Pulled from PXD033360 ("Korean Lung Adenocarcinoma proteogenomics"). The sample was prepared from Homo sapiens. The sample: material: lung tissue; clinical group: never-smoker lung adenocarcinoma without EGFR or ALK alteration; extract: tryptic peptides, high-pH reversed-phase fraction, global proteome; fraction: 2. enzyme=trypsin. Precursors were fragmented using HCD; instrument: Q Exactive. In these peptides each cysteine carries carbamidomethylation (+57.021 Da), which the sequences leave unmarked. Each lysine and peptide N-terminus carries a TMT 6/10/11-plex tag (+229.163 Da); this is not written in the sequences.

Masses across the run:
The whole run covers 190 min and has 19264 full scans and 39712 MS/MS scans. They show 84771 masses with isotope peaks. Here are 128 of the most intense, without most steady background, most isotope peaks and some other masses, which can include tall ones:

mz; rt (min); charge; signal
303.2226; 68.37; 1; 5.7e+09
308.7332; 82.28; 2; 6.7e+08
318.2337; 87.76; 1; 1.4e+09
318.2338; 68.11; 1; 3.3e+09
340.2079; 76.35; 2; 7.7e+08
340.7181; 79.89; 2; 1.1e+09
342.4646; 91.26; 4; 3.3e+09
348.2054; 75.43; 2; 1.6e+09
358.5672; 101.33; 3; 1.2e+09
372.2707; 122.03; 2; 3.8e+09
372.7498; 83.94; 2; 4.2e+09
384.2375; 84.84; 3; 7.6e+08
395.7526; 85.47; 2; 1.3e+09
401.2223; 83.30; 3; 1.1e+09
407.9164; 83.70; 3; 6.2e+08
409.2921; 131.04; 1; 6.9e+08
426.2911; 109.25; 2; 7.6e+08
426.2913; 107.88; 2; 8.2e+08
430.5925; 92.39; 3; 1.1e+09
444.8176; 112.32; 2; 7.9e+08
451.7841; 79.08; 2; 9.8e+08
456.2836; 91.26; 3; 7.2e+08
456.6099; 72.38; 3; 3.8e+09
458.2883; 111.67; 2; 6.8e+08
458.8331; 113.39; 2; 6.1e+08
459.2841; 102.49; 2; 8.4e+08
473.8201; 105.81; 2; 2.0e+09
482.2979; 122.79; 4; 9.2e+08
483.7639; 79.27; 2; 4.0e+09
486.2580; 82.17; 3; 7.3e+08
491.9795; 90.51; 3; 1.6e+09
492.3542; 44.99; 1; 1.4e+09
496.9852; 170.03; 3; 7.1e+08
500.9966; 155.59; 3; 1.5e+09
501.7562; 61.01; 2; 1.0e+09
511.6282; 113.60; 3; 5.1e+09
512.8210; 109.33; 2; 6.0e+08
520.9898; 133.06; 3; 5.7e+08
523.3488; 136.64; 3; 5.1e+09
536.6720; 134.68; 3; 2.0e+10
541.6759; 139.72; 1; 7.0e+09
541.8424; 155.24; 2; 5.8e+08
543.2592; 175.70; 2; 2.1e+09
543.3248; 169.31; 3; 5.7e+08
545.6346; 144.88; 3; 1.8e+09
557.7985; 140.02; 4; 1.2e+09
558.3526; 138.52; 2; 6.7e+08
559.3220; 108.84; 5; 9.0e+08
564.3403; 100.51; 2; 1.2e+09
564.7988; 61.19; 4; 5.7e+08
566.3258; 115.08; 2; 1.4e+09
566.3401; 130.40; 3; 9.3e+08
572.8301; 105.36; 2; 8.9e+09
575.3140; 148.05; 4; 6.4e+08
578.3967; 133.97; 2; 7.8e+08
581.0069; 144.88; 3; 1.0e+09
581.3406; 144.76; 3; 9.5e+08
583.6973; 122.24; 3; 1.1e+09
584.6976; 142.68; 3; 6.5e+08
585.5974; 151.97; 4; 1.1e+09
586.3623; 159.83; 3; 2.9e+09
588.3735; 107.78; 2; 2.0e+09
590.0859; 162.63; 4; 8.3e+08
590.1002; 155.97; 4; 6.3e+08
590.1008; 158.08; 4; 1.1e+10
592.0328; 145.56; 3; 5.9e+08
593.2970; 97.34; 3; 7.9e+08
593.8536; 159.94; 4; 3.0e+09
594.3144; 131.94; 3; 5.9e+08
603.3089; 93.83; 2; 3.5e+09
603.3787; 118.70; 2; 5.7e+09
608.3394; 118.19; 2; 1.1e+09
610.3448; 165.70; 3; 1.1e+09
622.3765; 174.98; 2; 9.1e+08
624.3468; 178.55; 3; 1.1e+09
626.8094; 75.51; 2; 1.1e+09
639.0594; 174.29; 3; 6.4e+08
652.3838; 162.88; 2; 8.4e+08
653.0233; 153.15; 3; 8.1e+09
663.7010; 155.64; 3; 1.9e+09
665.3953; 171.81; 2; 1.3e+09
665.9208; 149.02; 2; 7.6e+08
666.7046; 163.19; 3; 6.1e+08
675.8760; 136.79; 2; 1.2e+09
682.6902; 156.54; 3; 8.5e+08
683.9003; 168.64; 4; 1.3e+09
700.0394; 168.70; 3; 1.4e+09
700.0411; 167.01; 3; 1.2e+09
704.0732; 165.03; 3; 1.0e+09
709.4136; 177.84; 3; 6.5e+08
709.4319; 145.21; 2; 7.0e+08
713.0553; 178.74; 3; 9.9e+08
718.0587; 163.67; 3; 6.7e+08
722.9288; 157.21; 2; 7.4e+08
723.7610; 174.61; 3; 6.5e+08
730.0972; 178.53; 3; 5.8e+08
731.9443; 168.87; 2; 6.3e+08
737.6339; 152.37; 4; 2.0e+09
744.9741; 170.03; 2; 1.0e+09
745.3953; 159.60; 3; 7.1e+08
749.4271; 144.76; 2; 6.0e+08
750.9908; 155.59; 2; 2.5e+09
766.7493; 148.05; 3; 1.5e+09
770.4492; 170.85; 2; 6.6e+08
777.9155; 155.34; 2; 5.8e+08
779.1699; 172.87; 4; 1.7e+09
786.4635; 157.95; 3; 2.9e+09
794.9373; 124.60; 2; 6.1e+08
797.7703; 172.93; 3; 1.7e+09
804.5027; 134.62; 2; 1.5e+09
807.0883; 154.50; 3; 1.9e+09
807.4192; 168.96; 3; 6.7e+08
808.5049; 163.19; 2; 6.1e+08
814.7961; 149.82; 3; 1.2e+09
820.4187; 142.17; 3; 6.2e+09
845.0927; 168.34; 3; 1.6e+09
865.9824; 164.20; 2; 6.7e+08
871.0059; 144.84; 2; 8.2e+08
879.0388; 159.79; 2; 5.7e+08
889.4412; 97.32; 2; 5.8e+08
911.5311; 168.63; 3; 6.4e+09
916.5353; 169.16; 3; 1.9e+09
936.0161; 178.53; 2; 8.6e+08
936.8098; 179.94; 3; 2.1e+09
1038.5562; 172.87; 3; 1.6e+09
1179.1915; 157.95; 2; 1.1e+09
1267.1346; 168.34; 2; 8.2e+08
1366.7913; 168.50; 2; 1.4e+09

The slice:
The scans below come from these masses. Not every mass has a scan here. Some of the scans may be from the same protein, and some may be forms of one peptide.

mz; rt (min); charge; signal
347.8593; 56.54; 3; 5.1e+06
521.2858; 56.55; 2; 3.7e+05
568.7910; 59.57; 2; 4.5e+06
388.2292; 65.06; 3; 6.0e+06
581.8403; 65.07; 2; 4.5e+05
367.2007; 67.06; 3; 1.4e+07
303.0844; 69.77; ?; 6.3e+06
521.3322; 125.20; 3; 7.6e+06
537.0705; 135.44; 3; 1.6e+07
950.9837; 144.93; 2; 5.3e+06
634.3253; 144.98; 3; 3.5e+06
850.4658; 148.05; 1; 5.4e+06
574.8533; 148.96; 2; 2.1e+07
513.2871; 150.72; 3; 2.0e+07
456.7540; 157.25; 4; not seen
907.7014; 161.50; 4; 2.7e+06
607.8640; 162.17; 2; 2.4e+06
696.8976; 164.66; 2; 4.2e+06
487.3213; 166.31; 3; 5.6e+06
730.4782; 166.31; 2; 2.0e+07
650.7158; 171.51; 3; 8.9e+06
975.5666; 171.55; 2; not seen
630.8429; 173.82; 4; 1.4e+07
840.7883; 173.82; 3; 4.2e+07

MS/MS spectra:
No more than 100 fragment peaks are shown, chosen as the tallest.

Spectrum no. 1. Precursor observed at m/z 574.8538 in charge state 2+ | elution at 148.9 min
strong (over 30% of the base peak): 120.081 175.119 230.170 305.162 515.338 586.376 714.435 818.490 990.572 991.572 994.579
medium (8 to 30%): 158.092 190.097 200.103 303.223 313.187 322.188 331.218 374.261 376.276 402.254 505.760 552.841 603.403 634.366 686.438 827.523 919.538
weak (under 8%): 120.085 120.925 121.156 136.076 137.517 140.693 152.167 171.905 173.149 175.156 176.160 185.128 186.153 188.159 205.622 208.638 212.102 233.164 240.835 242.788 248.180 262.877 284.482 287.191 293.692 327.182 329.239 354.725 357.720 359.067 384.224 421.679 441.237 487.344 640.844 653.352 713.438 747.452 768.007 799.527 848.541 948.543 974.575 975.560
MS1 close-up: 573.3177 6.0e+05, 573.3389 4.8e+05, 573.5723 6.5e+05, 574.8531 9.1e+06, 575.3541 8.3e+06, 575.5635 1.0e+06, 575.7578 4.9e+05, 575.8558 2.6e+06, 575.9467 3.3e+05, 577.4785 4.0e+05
Fragment annotation:
* 175.119 = y1 +R
* 322.188 = y2 +F
* 634.366 = y5 +AQI
* 747.452 = y6 +L
* 818.490 = y7 +A
* 331.218 = b1 +T
* 402.254 = b2 +A
* 515.338 = b3 +L
* 586.376 = b4 +A
* 714.435 = b5 +Q
* 827.523 = b6 +I
* 158.092 = y1-NH3
* 305.162 = y2-NH3
* 303.223 = a1
* 374.261 = a2
* 487.344 = a3
* 686.438 = a5
* 799.527 = a6
* 185.128 = AL internal
* 200.103 = AQ internal
* 313.187 = LAQ internal
* 384.224 = ALAQ internal
* 120.081 = imm(F)
* 230.170 = tag ion
Likeliest peptide: TALAQIFR
Estimated confidence: high
Other possibilities: nothing close
Source protein: Intraflagellar transport protein 27 homolog (IFT27, Q9BW83)

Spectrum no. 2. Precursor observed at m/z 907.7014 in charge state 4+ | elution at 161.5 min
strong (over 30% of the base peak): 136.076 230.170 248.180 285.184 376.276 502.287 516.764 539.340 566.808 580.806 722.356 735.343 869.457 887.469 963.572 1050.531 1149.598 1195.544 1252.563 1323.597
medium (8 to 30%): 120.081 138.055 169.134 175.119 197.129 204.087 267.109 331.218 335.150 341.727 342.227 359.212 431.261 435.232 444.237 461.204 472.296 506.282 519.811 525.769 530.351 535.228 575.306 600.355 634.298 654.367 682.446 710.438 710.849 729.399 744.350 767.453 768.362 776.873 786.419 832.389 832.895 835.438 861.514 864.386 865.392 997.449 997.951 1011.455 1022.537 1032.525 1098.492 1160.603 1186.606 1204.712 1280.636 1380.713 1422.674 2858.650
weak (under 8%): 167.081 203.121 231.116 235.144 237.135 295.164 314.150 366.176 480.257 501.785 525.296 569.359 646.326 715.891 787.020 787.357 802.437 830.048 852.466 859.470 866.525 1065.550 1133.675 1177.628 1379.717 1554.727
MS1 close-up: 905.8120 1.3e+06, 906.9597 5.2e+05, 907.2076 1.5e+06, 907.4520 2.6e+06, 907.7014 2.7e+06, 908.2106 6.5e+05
Fragment annotation:
* 376.276 = y1 +K
* 539.340 = y2 +Y
* 654.367 = y3 +D
* 767.453 = y4 +L
* 866.525 = y5 +V
* 963.572 = y6 +P
* 1133.675 = y8 +GI
* 1204.712 = y9 +A
* 359.212 = b1 +E
* 506.282 = b2 +F
* 722.356 = b4 +TD
* 835.438 = b5 +L
* 1160.603 = b8-CH4SO
* 1323.597 = b21-H2O²⁺
* 331.218 = a1
* 366.176 = VHE internal
* 120.081 = imm(F)
* 136.076 = imm(Y)
* 230.170 = tag ion
Likeliest peptide: EFTDLM(+15.99)IEMEDQTNDVHEAGIPVLDYK as its M+1 isotope
Estimated confidence: medium
Other possibilities: EFTDLMIEM(+15.99)EDQTNDVHEAGIPVLDYK as its M+1 isotope (very low)
Source protein: Plexin-B2 (PLXNB2, O15031)

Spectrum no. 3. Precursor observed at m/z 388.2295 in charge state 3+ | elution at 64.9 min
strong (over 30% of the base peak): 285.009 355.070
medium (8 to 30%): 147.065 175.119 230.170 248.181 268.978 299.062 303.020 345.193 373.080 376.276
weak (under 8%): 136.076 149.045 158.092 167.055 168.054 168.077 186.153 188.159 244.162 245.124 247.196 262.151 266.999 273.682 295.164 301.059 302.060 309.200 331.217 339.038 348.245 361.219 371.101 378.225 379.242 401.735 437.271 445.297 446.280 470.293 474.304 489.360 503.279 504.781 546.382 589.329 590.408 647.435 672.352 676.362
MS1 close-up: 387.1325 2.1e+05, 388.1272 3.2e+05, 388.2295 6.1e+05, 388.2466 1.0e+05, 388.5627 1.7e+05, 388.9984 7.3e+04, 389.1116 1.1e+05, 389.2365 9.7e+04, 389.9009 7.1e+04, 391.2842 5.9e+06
Fragment annotation:
* 175.119 = y1 +R
* 262.151 = y2 +S
* 361.219 = y3 +V
* 474.304 = y4 +I
* 589.329 = y5 +D
* 676.362 = y6 +S
* 331.217 = b1 +T
* 244.162 = b2²⁺ +R
* 345.193 = b4²⁺ +SD
* 401.735 = b5²⁺ +I
* 158.092 = y1-NH3
* 245.124 = y2-NH3
* 470.293 = b2-NH3
* 672.352 = b4-NH3
* 230.170 = tag ion
Likeliest peptide: TRSDIVSR
Estimated confidence: high
Other possibilities: nothing close
Source protein: Protein disulfide-isomerase A6 (PDIA6, Q15084)

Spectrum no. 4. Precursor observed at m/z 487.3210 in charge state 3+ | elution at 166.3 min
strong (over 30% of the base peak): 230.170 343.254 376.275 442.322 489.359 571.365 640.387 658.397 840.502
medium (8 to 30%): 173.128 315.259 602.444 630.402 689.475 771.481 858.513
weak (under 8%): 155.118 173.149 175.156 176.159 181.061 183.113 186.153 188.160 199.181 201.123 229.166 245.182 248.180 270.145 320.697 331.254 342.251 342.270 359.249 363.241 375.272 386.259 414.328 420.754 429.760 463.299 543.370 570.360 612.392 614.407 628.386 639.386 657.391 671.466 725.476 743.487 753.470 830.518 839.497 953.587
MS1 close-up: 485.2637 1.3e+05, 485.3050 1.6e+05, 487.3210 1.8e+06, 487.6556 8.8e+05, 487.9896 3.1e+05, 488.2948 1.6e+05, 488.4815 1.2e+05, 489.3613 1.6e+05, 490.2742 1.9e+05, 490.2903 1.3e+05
Fragment annotation:
* 376.275 = y1 +K
* 489.359 = y2 +L
* 245.182 = y2²⁺
* 602.444 = y3 +L
* 689.475 = y4 +S
* 343.254 = b1 +I
* 442.322 = b2 +V
* 571.365 = b3 +E
* 658.397 = b4 +S
* 771.481 = b5 +L
* 858.513 = b6 +S
* 359.249 = y1-NH3
* 671.466 = y4-H2O
* 640.387 = b4-H2O
* 753.470 = b5-H2O
* 840.502 = b6-H2O
* 953.587 = b7-H2O
* 315.259 = a1
* 414.328 = a2
* 543.370 = a3
* 630.402 = a4
* 743.487 = a5
* 830.518 = a6
* 173.128 = SL-CO internal
* 183.113 = SL-H2O internal
* 201.123 = SL internal
* 230.170 = tag ion
Likeliest peptide: IVESLSLLK
Estimated confidence: high
Other possibilities: nothing close
Source protein: Dynamin-like GTPase OPA1, mitochondrial (OPA1, O60313)

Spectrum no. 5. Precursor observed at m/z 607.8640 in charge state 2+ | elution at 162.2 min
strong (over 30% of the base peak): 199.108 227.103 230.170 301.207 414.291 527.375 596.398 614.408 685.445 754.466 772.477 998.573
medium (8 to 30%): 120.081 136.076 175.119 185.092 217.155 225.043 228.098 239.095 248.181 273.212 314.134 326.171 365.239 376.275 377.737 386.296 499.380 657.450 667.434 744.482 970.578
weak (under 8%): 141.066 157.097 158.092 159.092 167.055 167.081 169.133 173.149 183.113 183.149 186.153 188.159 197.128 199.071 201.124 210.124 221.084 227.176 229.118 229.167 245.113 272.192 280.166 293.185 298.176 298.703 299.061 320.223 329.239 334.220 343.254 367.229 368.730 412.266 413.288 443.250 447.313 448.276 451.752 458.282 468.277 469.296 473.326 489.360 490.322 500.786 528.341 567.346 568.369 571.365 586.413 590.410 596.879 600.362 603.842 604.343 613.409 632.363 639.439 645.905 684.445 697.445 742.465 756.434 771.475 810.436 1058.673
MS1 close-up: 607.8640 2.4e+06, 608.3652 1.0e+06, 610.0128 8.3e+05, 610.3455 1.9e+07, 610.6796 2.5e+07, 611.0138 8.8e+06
Fragment annotation:
* 217.155 = y2 +VV
* 443.250 = y4 +PE
* 301.207 = b1 +A
* 414.291 = b2 +L
* 527.375 = b3 +L
* 614.408 = b4 +S
* 685.445 = b5 +A
* 772.477 = b6 +S
* 998.573 = b8 +PE
* 596.398 = b4-H2O
* 667.434 = b5-H2O
* 754.466 = b6-H2O
* 273.212 = a1
* 386.296 = a2
* 499.380 = a3
* 586.413 = a4
* 657.450 = a5
* 744.482 = a6
* 970.578 = a8
* 157.097 = SP-CO internal
* 167.081 = SP-H2O internal
* 183.113 = LS-H2O internal
* 185.092 = SP internal
* 199.108 = PE-CO internal
* 201.124 = LS internal
* 227.103 = PE internal
* 227.176 = LL internal
* 229.118 = EV internal
* 314.134 = SPE internal
* 326.171 = PEV internal
* 230.170 = tag ion
Likeliest peptide: ALLSASPEVV
Estimated confidence: high
Other possibilities: nothing close
Source protein: Bifunctional polynucleotide phosphatase/kinase (PNKP, Q96T60)

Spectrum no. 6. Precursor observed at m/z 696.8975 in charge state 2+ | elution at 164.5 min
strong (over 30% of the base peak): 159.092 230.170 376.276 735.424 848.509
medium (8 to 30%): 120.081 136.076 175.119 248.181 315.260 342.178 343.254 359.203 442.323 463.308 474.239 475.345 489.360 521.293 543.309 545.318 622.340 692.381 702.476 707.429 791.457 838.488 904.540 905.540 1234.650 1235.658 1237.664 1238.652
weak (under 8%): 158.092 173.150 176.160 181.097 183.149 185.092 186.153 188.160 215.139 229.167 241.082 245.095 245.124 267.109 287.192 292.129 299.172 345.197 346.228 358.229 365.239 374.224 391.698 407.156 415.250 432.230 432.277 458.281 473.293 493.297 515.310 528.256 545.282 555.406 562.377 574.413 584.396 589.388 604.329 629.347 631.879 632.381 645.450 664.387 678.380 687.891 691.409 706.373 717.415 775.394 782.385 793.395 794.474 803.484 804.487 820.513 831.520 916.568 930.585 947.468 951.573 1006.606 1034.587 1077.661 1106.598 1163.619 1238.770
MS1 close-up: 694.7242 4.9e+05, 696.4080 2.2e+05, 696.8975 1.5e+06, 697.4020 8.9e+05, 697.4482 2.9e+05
Fragment annotation:
* 175.119 = y1 +R
* 359.203 = y3 +PS
* 545.282 = y4 +W
* 1106.598 = y9
* 287.192 = b1 +G
* 374.224 = b2 +S
* 521.293 = b3 +F
* 622.340 = b4 +T
* 735.424 = b5 +L
* 848.509 = b6 +L
* 1034.587 = b7 +W
* 158.092 = y1-NH3
* 245.124 = y2-NH3
* 342.178 = y3-NH3
* 528.256 = y4-NH3
* 604.329 = b4-H2O
* 717.415 = b5-H2O
* 346.228 = a2
* 493.297 = a3
* 707.429 = a5
* 820.513 = a6
* 687.891 = precursor-H2O²⁺
* 120.081 = imm(F)
* 159.092 = imm(W)
* 230.170 = tag ion
Likeliest peptide: GSFTLLWPSR
Estimated confidence: high
Other possibilities: nothing close
Source protein: Unconventional myosin-Ig (MYO1G, B0I1T2)

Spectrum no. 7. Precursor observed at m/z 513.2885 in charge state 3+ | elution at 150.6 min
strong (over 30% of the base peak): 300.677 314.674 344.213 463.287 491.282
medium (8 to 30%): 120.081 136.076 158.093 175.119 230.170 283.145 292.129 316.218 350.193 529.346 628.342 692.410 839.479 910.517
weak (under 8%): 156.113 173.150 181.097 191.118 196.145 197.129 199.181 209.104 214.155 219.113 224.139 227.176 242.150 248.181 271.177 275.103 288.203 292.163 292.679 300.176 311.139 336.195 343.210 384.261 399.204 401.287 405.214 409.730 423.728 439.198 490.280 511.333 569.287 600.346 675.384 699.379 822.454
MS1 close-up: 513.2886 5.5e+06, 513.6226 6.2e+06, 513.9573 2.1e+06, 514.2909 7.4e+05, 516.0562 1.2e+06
Fragment annotation:
* 175.119 = y1 +R
* 288.203 = y2 +L
* 401.287 = y3 +L
* 529.346 = y4 +Q
* 692.410 = y5 +Y
* 839.479 = y6 +F
* 910.517 = y7 +A
* 344.213 = b1 +N
* 491.282 = b2 +F
* 628.342 = b3 +H
* 314.674 = b3²⁺
* 699.379 = b4 +A
* 350.193 = b4²⁺
* 423.728 = b5²⁺ +F
* 569.287 = b7²⁺ +YQ
* 158.093 = y1-NH3
* 271.177 = y2-NH3
* 384.261 = y3-NH3
* 511.333 = y4-H2O
* 675.384 = y5-NH3
* 822.454 = y6-NH3
* 316.218 = a1
* 463.287 = a2
* 600.346 = a3
* 191.118 = AF-CO internal
* 199.181 = LL-CO internal
* 209.104 = HA internal
* 214.155 = QL-CO internal
* 219.113 = AF internal
* 227.176 = LL internal
* 242.150 = QL internal
* 283.145 = FY-CO internal
* 292.129 = YQ internal
* 311.139 = FY internal
* 405.214 = YQL internal
* 439.198 = FYQ internal
* 120.081 = imm(F)
* 136.076 = imm(Y)
* 230.170 = tag ion
Likeliest peptide: NFHAFYQLLR
Estimated confidence: high
Other possibilities: nothing close
Source protein: Unconventional myosin-Ig (MYO1G, B0I1T2)

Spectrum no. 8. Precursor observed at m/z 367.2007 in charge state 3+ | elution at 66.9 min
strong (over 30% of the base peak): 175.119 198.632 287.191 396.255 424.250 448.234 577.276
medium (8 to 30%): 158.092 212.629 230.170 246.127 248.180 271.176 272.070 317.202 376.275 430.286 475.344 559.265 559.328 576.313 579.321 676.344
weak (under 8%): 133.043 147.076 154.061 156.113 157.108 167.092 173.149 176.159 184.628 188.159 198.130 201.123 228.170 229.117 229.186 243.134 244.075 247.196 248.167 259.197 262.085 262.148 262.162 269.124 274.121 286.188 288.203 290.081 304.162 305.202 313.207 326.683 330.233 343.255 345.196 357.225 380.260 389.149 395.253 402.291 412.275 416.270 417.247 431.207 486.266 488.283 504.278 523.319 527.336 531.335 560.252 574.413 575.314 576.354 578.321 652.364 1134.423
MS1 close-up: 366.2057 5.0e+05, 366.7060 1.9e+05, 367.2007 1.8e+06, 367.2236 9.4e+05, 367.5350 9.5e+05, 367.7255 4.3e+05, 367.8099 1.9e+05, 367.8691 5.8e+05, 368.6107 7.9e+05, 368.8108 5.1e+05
Fragment annotation:
* 175.119 = y1 +R
* 288.203 = y2 +L
* 448.234 = y3 +C
* 577.276 = y4 +E
* 676.344 = y5 +V
* 287.191 = b1 +G
* 424.250 = b2 +H
* 212.629 = b2²⁺
* 523.319 = b3 +V
* 262.162 = b3²⁺
* 652.364 = b4 +E
* 326.683 = b4²⁺
* 157.108 = y1-H2O
* 158.092 = y1-NH3
* 271.176 = y2-NH3
* 431.207 = y3-NH3
* 559.265 = y4-H2O
* 560.252 = y4-NH3
* 259.197 = a1
* 396.255 = a2
* 201.123 = VE-CO internal
* 229.117 = VE internal
* 246.127 = CL-CO internal
* 262.085 = EC-CO internal
* 272.070 = EC-H2O internal
* 274.121 = CL internal
* 290.081 = EC internal
* 389.149 = VEC internal
* 133.043 = imm(C(cam))
* 230.170 = tag ion
Likeliest peptide: GHVECLR
Estimated confidence: high
Other possibilities: nothing close
Source protein: Ankycorbin (RAI14, Q9P0K7)

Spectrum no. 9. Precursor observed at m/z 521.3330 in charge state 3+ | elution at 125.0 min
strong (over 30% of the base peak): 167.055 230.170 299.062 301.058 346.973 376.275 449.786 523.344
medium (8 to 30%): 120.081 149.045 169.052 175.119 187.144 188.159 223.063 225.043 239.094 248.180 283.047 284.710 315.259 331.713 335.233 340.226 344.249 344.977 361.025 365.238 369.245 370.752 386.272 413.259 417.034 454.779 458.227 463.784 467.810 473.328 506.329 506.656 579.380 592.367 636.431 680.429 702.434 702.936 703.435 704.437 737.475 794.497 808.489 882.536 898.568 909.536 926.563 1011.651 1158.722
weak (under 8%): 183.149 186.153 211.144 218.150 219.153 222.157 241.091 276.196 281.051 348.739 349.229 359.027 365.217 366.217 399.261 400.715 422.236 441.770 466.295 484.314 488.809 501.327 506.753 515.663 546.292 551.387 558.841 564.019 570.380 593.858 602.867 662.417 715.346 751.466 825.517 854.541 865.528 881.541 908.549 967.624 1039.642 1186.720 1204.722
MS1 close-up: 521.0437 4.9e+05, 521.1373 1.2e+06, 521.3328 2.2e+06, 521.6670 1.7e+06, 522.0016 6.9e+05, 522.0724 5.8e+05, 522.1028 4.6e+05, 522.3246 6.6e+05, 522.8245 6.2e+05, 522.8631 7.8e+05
Fragment annotation:
* 376.275 = y1 +K
* 523.344 = y2 +F
* 636.431 = y3 +L
* 737.475 = y4 +T
* 369.245 = y4²⁺
* 794.497 = y5 +G
* 865.528 = y6 +A
* 386.272 = b1 +R
* 349.229 = b4²⁺ +PLT
* 825.517 = b6 +AG
* 413.259 = b6²⁺
* 926.563 = b7 +T
* 463.784 = b7²⁺
* 1039.642 = b8 +L
* 1186.720 = b9 +F
* 593.858 = b9²⁺
* 1158.722 = y9-H2O
* 466.295 = b2-NH3
* 579.380 = b3-NH3
* 680.429 = b4-NH3
* 340.226 = b4-H2O²⁺
* 751.466 = b5-NH3
* 808.489 = b6-NH3
* 908.549 = b7-H2O
* 909.536 = b7-NH3
* 454.779 = b7-H2O²⁺
* 898.568 = a7
* 1011.651 = a8
* 515.663 = precursor-NH3³⁺
* 120.081 = imm(F)
* 230.170 = tag ion
Likeliest peptide: RPLTAGTLFK
Estimated confidence: high
Other possibilities: nothing close
Source protein: Unconventional myosin-Ig (MYO1G, B0I1T2)

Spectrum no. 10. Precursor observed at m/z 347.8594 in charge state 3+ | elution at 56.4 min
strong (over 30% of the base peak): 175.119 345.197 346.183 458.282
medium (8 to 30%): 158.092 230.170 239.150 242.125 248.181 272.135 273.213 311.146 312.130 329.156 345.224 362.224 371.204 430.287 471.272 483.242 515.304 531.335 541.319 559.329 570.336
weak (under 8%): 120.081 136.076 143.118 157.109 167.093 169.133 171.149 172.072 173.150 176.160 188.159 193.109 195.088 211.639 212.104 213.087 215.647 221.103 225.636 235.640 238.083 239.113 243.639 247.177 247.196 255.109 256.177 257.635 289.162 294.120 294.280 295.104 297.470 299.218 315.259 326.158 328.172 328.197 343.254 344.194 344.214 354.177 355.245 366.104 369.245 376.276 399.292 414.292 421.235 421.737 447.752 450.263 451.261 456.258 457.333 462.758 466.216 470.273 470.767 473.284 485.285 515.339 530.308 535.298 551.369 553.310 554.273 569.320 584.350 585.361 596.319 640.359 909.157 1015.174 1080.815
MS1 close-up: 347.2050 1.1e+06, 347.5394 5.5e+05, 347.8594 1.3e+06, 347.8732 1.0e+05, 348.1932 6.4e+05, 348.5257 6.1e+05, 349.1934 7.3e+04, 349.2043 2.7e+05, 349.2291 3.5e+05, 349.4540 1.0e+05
Fragment annotation:
* 175.119 = y1 +R
* 289.162 = y2 +N
* 346.183 = y3 +G
* 483.242 = y4 +H
* 242.125 = y4²⁺
* 345.197 = b1 +D
* 458.282 = b2 +I
* 559.329 = b3 +T
* 157.109 = y1-H2O
* 158.092 = y1-NH3
* 272.135 = y2-NH3
* 328.172 = y3-H2O
* 329.156 = y3-NH3
* 466.216 = y4-NH3
* 541.319 = b3-H2O
* 430.287 = a2
* 531.335 = a3
* 167.093 = HG-CO internal
* 172.072 = GN internal
* 195.088 = HG internal
* 221.103 = TH-H2O internal
* 239.113 = TH internal
* 230.170 = tag ion
Likeliest peptide: DITHGNR
Estimated confidence: high
Other possibilities: nothing close
Source protein: Large ribosomal subunit protein mL49 (MRPL49, Q13405)

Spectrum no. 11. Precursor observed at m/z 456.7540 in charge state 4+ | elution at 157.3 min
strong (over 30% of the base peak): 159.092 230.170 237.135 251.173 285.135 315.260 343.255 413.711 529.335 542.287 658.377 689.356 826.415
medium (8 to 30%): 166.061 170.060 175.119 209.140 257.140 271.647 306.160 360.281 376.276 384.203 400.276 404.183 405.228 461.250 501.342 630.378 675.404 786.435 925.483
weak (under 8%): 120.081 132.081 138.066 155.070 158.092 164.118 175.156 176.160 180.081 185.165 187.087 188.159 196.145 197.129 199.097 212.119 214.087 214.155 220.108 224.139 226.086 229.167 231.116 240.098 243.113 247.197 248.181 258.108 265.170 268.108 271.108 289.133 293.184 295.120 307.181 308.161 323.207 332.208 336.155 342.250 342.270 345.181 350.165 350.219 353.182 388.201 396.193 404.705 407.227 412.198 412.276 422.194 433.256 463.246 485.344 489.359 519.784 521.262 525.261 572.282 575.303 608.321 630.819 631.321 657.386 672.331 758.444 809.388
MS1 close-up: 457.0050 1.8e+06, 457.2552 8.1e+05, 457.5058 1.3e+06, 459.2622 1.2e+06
Fragment annotation:
* 175.119 = y1 +R
* 306.160 = y2 +M
* 405.228 = y3 +V
* 542.287 = y4 +H
* 271.647 = y4²⁺
* 689.356 = y5 +F
* 345.181 = y5²⁺
* 826.415 = y6 +H
* 413.711 = y6²⁺
* 925.483 = y7 +V
* 463.246 = y7²⁺
* 519.784 = y8²⁺ +L
* 343.255 = b1 +L
* 529.335 = b2 +W
* 658.377 = b3 +E
* 786.435 = b4 +Q
* 158.092 = y1-NH3
* 289.133 = y2-NH3
* 388.201 = y3-NH3
* 525.261 = y4-NH3
* 672.331 = y5-NH3
* 809.388 = y6-NH3
* 575.303 = y9-NH3²⁺
* 315.260 = a1
* 501.342 = a2
* 630.378 = a3
* 758.444 = a4
* 209.140 = VH-CO internal
* 231.116 = VM internal
* 237.135 = VH internal
* 240.098 = EQ-H2O internal
* 257.140 = HF-CO internal
* 258.108 = EQ internal
* 285.135 = HF internal
* 350.219 = LVH internal
* 384.203 = VHF internal
* 422.194 = HFH internal
* 521.262 = VHFH internal
* 120.081 = imm(F)
* 159.092 = imm(W)
* 230.170 = tag ion
Likeliest peptide: LWEQLVHFHVMR
Estimated confidence: high
Other possibilities: nothing close
Source protein: Proteasome assembly chaperone 4 (PSMG4, Q5JS54)

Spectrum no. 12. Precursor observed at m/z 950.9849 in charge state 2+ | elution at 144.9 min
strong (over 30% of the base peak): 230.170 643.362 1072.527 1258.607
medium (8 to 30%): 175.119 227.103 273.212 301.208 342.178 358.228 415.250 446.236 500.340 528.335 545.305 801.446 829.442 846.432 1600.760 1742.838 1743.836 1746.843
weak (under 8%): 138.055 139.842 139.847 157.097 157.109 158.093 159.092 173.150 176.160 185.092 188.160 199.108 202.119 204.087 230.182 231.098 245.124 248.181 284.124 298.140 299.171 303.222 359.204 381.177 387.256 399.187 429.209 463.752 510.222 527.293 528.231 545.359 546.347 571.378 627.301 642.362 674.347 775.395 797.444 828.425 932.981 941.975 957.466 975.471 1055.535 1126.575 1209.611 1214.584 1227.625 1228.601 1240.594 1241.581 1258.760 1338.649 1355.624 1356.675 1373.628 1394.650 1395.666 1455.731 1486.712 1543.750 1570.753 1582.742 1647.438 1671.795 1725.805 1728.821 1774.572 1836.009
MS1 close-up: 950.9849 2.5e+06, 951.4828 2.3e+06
Fragment annotation:
* 175.119 = y1 +R
* 359.204 = y3 +PS
* 446.236 = y4 +S
* 545.305 = y5 +V
* 674.347 = y6 +E
* 775.395 = y7 +T
* 846.432 = y8 +A
* 975.471 = y9 +E
* 1072.527 = y10 +P
* 1258.607 = y11 +W
* 1373.628 = y12 +D
* 1486.712 = y13 +L
* 1543.750 = y14 +G
* 1600.760 = y15 +G
* 301.208 = b1 +A
* 358.228 = b2 +G
* 415.250 = b3 +G
* 528.335 = b4 +L
* 643.362 = b5 +D
* 829.442 = b6 +W
* 1055.535 = b8 +PE
* 1126.575 = b9 +A
* 1227.625 = b10 +T
* 1356.675 = b11 +E
* 1455.731 = b12 +V
* 157.109 = y1-H2O
* 158.093 = y1-NH3
* 245.124 = y2-NH3
* 342.178 = y3-NH3
* 429.209 = y4-NH3
* 527.293 = y5-H2O
* 828.425 = y8-H2O
* 957.466 = y9-H2O
* 1240.594 = y11-H2O
* 1241.581 = y11-NH3
* 1355.624 = y12-H2O
* 1582.742 = y15-H2O
* 1209.611 = b10-H2O
* 1338.649 = b11-H2O
* 273.212 = a1
* 387.256 = a3
* 500.340 = a4
* 801.446 = a6
* 941.975 = precursor-H2O²⁺
* 157.097 = SP-CO internal
* 185.092 = SP internal
* 199.108 = PE-CO internal
* 227.103 = PE internal
* 231.098 = TE internal
* 298.140 = PEA internal
* 399.187 = PEAT internal
* 528.231 = PEATE internal
* 627.301 = PEATEV internal
* 159.092 = imm(W)
* 230.170 = tag ion
Likeliest peptide: AGGLDWPEATEVSPSR
Estimated confidence: high
Other possibilities: nothing close
Source protein: Plakophilin-3 (PKP3, Q9Y446)

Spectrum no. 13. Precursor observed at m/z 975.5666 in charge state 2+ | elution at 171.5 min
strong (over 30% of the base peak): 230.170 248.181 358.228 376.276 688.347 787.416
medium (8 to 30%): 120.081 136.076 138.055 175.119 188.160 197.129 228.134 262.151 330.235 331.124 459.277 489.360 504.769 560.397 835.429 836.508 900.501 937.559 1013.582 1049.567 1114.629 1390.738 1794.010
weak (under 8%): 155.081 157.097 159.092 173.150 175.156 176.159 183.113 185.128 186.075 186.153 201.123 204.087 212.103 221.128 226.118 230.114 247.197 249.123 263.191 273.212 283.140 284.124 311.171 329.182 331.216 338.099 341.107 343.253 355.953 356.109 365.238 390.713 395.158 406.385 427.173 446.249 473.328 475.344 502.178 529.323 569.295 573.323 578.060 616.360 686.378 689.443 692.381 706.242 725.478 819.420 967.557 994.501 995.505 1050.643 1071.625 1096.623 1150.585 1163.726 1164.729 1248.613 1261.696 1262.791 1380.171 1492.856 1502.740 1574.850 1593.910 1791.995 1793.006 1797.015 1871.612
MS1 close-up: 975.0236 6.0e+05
Fragment annotation:
* 376.276 = y1 +K
* 489.360 = y2 +L
* 560.397 = y3 +A
* 689.443 = y4 +E
* 836.508 = y5 +F
* 937.559 = y6 +T
* 1050.643 = y7 +L
* 1163.726 = y8 +L
* 1262.791 = y9 +V
* 358.228 = b1 +Q
* 459.277 = b2 +T
* 573.323 = b3 +N
* 688.347 = b4 +D
* 787.416 = b5 +V
* 900.501 = b6 +L
* 1013.582 = b7 +L
* 1114.629 = b8 +T
* 1261.696 = b9 +F
* 1390.738 = b10 +E
* 1574.850 = b12 +AL
* 1096.623 = b8-H2O
* 330.235 = a1
* 185.128 = AL internal
* 221.128 = TF-CO internal
* 249.123 = TF internal
* 331.124 = TND internal
* 120.081 = imm(F)
* 230.170 = tag ion
Likeliest peptide: QTNDVLLTFEALK
Estimated confidence: high
Other possibilities: nothing close
Source protein: DDB1- and CUL4-associated factor 1 (DCAF1, Q9Y4B6)

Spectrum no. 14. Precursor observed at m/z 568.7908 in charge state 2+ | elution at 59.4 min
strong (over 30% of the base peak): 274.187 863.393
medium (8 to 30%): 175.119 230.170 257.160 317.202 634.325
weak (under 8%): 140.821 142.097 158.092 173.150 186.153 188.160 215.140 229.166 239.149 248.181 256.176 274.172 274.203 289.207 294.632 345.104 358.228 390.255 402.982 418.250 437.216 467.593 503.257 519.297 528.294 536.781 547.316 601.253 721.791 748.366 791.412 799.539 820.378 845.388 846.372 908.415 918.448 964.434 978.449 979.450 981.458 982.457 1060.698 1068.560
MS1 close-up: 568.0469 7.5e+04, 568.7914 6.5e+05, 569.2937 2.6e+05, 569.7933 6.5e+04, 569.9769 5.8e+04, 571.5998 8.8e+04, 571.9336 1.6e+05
Fragment annotation:
* 175.119 = y1 +R
* 274.187 = y2 +V
* 503.257 = y4 +ND
* 820.378 = y7 +TTD
* 317.202 = b1 +S
* 418.250 = b2 +T
* 519.297 = b3 +T
* 634.325 = b4 +D
* 748.366 = b5 +N
* 863.393 = b6 +D
* 158.092 = y1-NH3
* 256.176 = y2-H2O
* 257.160 = y2-NH3
* 601.253 = y5-NH3
* 845.388 = b6-H2O
* 846.372 = b6-NH3
* 289.207 = a1
* 390.255 = a2
* 345.104 = DND internal
* 230.170 = tag ion
Likeliest peptide: STTDNDVR
Estimated confidence: high
Other possibilities: nothing close
Source protein: Ankycorbin (RAI14, Q9P0K7)

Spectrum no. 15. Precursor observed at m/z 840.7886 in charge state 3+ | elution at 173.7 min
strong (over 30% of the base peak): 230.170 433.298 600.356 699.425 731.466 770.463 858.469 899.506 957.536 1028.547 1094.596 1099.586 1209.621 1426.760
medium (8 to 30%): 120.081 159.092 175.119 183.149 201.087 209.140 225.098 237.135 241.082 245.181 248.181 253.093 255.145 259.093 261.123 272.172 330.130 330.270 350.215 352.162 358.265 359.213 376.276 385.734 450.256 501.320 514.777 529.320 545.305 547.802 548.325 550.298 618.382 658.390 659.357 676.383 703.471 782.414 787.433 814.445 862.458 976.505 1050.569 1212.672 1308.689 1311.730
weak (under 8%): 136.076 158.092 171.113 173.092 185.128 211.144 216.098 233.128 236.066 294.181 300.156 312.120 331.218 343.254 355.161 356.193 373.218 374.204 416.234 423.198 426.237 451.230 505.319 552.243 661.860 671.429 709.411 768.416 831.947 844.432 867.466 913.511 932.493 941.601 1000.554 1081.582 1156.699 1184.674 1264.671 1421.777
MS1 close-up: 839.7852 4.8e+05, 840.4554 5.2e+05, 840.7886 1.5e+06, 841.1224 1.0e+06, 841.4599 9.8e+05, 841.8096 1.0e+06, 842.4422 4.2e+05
Fragment annotation:
* 175.119 = y1 +R
* 272.172 = y2 +P
* 373.218 = y3 +T
* 545.305 = y5 +TA
* 658.390 = y6 +L
* 787.433 = y7 +E
* 858.469 = y8 +A
* 957.536 = y9 +V
* 1094.596 = y10 +H
* 547.802 = y10²⁺
* 1209.621 = y11 +D
* 1308.689 = y12 +V
* 1421.777 = y13 +L
* 1081.582 = y21²⁺
* 359.213 = b1 +E
* 416.234 = b2 +G
* 529.320 = b3 +L
* 600.356 = b4 +A
* 699.425 = b5 +V
* 770.463 = b6 +A
* 899.506 = b7 +E
* 1028.547 = b8 +E
* 1099.586 = b9 +A
* 1212.672 = b10 +L
* 1311.730 = b11 +V
* 1426.760 = b12 +D
* 782.414 = b13²⁺ +H
* 831.947 = b14²⁺ +V
* 867.466 = b15²⁺ +A
* 158.092 = y1-NH3
* 255.145 = y2-NH3
* 356.193 = y3-NH3
* 331.218 = a1
* 501.320 = a3
* 671.429 = a5
* 1000.554 = a8
* 1184.674 = a10
* 171.113 = GL internal
* 173.092 = TA internal
* 185.128 = LA internal
* 201.087 = AE internal
* 209.140 = HV-CO internal
* 225.098 = DH-CO internal
* 237.135 = HV internal
* 241.082 = EE-H2O internal
* 253.093 = DH internal
* 259.093 = EE internal
* 300.156 = VAE internal
* 312.120 = AEE-H2O internal
* 330.130 = AEE internal
* 352.162 = VDH internal
* 423.198 = DHVA internal
* 451.230 = VDHV internal
* 230.170 = tag ion
Likeliest peptide: EGLAVAEEALVDHVAELTATPR
Estimated confidence: high
Other possibilities: nothing close
Source protein: Unconventional myosin-Ig (MYO1G, B0I1T2)

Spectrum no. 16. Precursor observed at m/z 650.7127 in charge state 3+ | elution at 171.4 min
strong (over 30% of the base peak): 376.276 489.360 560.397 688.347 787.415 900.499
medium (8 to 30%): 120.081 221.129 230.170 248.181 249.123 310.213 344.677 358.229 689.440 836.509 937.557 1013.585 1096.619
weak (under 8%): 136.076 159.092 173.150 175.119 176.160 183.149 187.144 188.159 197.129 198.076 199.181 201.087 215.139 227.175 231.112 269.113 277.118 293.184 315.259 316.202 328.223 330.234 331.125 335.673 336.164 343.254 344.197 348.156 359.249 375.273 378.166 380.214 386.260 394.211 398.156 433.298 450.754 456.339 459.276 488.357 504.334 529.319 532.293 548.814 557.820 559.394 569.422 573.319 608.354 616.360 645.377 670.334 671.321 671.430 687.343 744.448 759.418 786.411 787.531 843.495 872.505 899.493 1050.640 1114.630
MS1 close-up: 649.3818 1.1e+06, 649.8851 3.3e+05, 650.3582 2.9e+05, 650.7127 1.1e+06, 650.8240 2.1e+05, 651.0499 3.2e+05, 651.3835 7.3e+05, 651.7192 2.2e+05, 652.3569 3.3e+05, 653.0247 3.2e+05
The same neutral mass as scan 13, at another charge and at about the same time. Shared peaks include scan 13's b8, y1, y2, y3, y4, y5, y6 and y7.
Fragment annotation:
* 376.276 = y1 +K
* 489.360 = y2 +L
* 560.397 = y3 +A
* 689.440 = y4 +E
* 836.509 = y5 +F
* 937.557 = y6 +T
* 1050.640 = y7 +L
* 358.229 = b1 +Q
* 459.276 = b2 +T
* 573.319 = b3 +N
* 688.347 = b4 +D
* 787.415 = b5 +V
* 900.499 = b6 +L
* 1013.585 = b7 +L
* 1114.630 = b8 +T
* 359.249 = y1-NH3
* 671.430 = y4-H2O
* 670.334 = b4-H2O
* 671.321 = b4-NH3
* 1096.619 = b8-H2O
* 330.234 = a1
* 759.418 = a5
* 872.505 = a6
* 187.144 = LT-CO internal
* 197.129 = LT-H2O internal
* 199.181 = LL-CO internal
* 201.087 = EA internal
* 215.139 = LT internal
* 221.129 = TF-CO internal
* 227.175 = LL internal
* 231.112 = TF-H2O internal
* 249.123 = TF internal
* 277.118 = FE internal
* 310.213 = LLT-H2O internal
* 328.223 = LLT internal
* 331.125 = TND internal
* 348.156 = FEA internal
* 378.166 = TFE internal
* 120.081 = imm(F)
* 230.170 = tag ion
Likeliest peptide: QTNDVLLTFEALK
Estimated confidence: high
Other possibilities: nothing close
Source protein: DDB1- and CUL4-associated factor 1 (DCAF1, Q9Y4B6)

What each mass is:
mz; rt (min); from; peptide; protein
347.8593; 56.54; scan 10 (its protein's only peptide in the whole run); DITHGNR; MRPL49 (rests on one peptide)
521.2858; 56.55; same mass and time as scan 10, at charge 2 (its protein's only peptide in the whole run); DITHGNR; MRPL49 (rests on one peptide)
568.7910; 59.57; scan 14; STTDNDVR; RAI14
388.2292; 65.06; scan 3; TRSDIVSR; PDIA6
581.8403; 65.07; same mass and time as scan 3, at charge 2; TRSDIVSR; PDIA6
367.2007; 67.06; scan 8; GHVECLR; RAI14
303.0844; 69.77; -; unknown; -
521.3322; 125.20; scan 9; RPLTAGTLFK; MYO1G
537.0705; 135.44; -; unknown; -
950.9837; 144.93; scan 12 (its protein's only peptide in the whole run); AGGLDWPEATEVSPSR; PKP3 (rests on one peptide)
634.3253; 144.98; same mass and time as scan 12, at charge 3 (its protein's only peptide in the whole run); AGGLDWPEATEVSPSR; PKP3 (rests on one peptide)
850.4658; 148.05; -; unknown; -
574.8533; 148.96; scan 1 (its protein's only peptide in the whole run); TALAQIFR; IFT27 (rests on one peptide)
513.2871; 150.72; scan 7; NFHAFYQLLR; MYO1G
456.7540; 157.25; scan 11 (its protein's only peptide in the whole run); LWEQLVHFHVMR; PSMG4 (rests on one peptide)
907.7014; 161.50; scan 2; EFTDLM(+15.99)IEMEDQTNDVHEAGIPVLDYK as its M+1 isotope (site uncertain); PLXNB2
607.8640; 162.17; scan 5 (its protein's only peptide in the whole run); ALLSASPEVV; PNKP (rests on one peptide)
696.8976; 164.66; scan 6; GSFTLLWPSR; MYO1G
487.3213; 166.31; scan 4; IVESLSLLK; OPA1
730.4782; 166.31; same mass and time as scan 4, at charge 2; IVESLSLLK; OPA1
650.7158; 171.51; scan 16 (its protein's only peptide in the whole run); QTNDVLLTFEALK; DCAF1 (rests on one peptide)
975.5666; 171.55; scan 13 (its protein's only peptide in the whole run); QTNDVLLTFEALK; DCAF1 (rests on one peptide)
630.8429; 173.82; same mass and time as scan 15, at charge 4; EGLAVAEEALVDHVAELTATPR; MYO1G
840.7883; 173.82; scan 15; EGLAVAEEALVDHVAELTATPR; MYO1G

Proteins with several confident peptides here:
- Scans 6, 7, 9 and 15: 4 peptides of Unconventional myosin-Ig (MYO1G, B0I1T2). These scans cover residues 200-209, 298-319, 572-581 and 1009-1018 of its 1018 residues.
- Scans 8 and 14: 2 peptides of Ankycorbin (RAI14, Q9P0K7). These scans cover residues 64-70 and 423-430 of its 980 residues.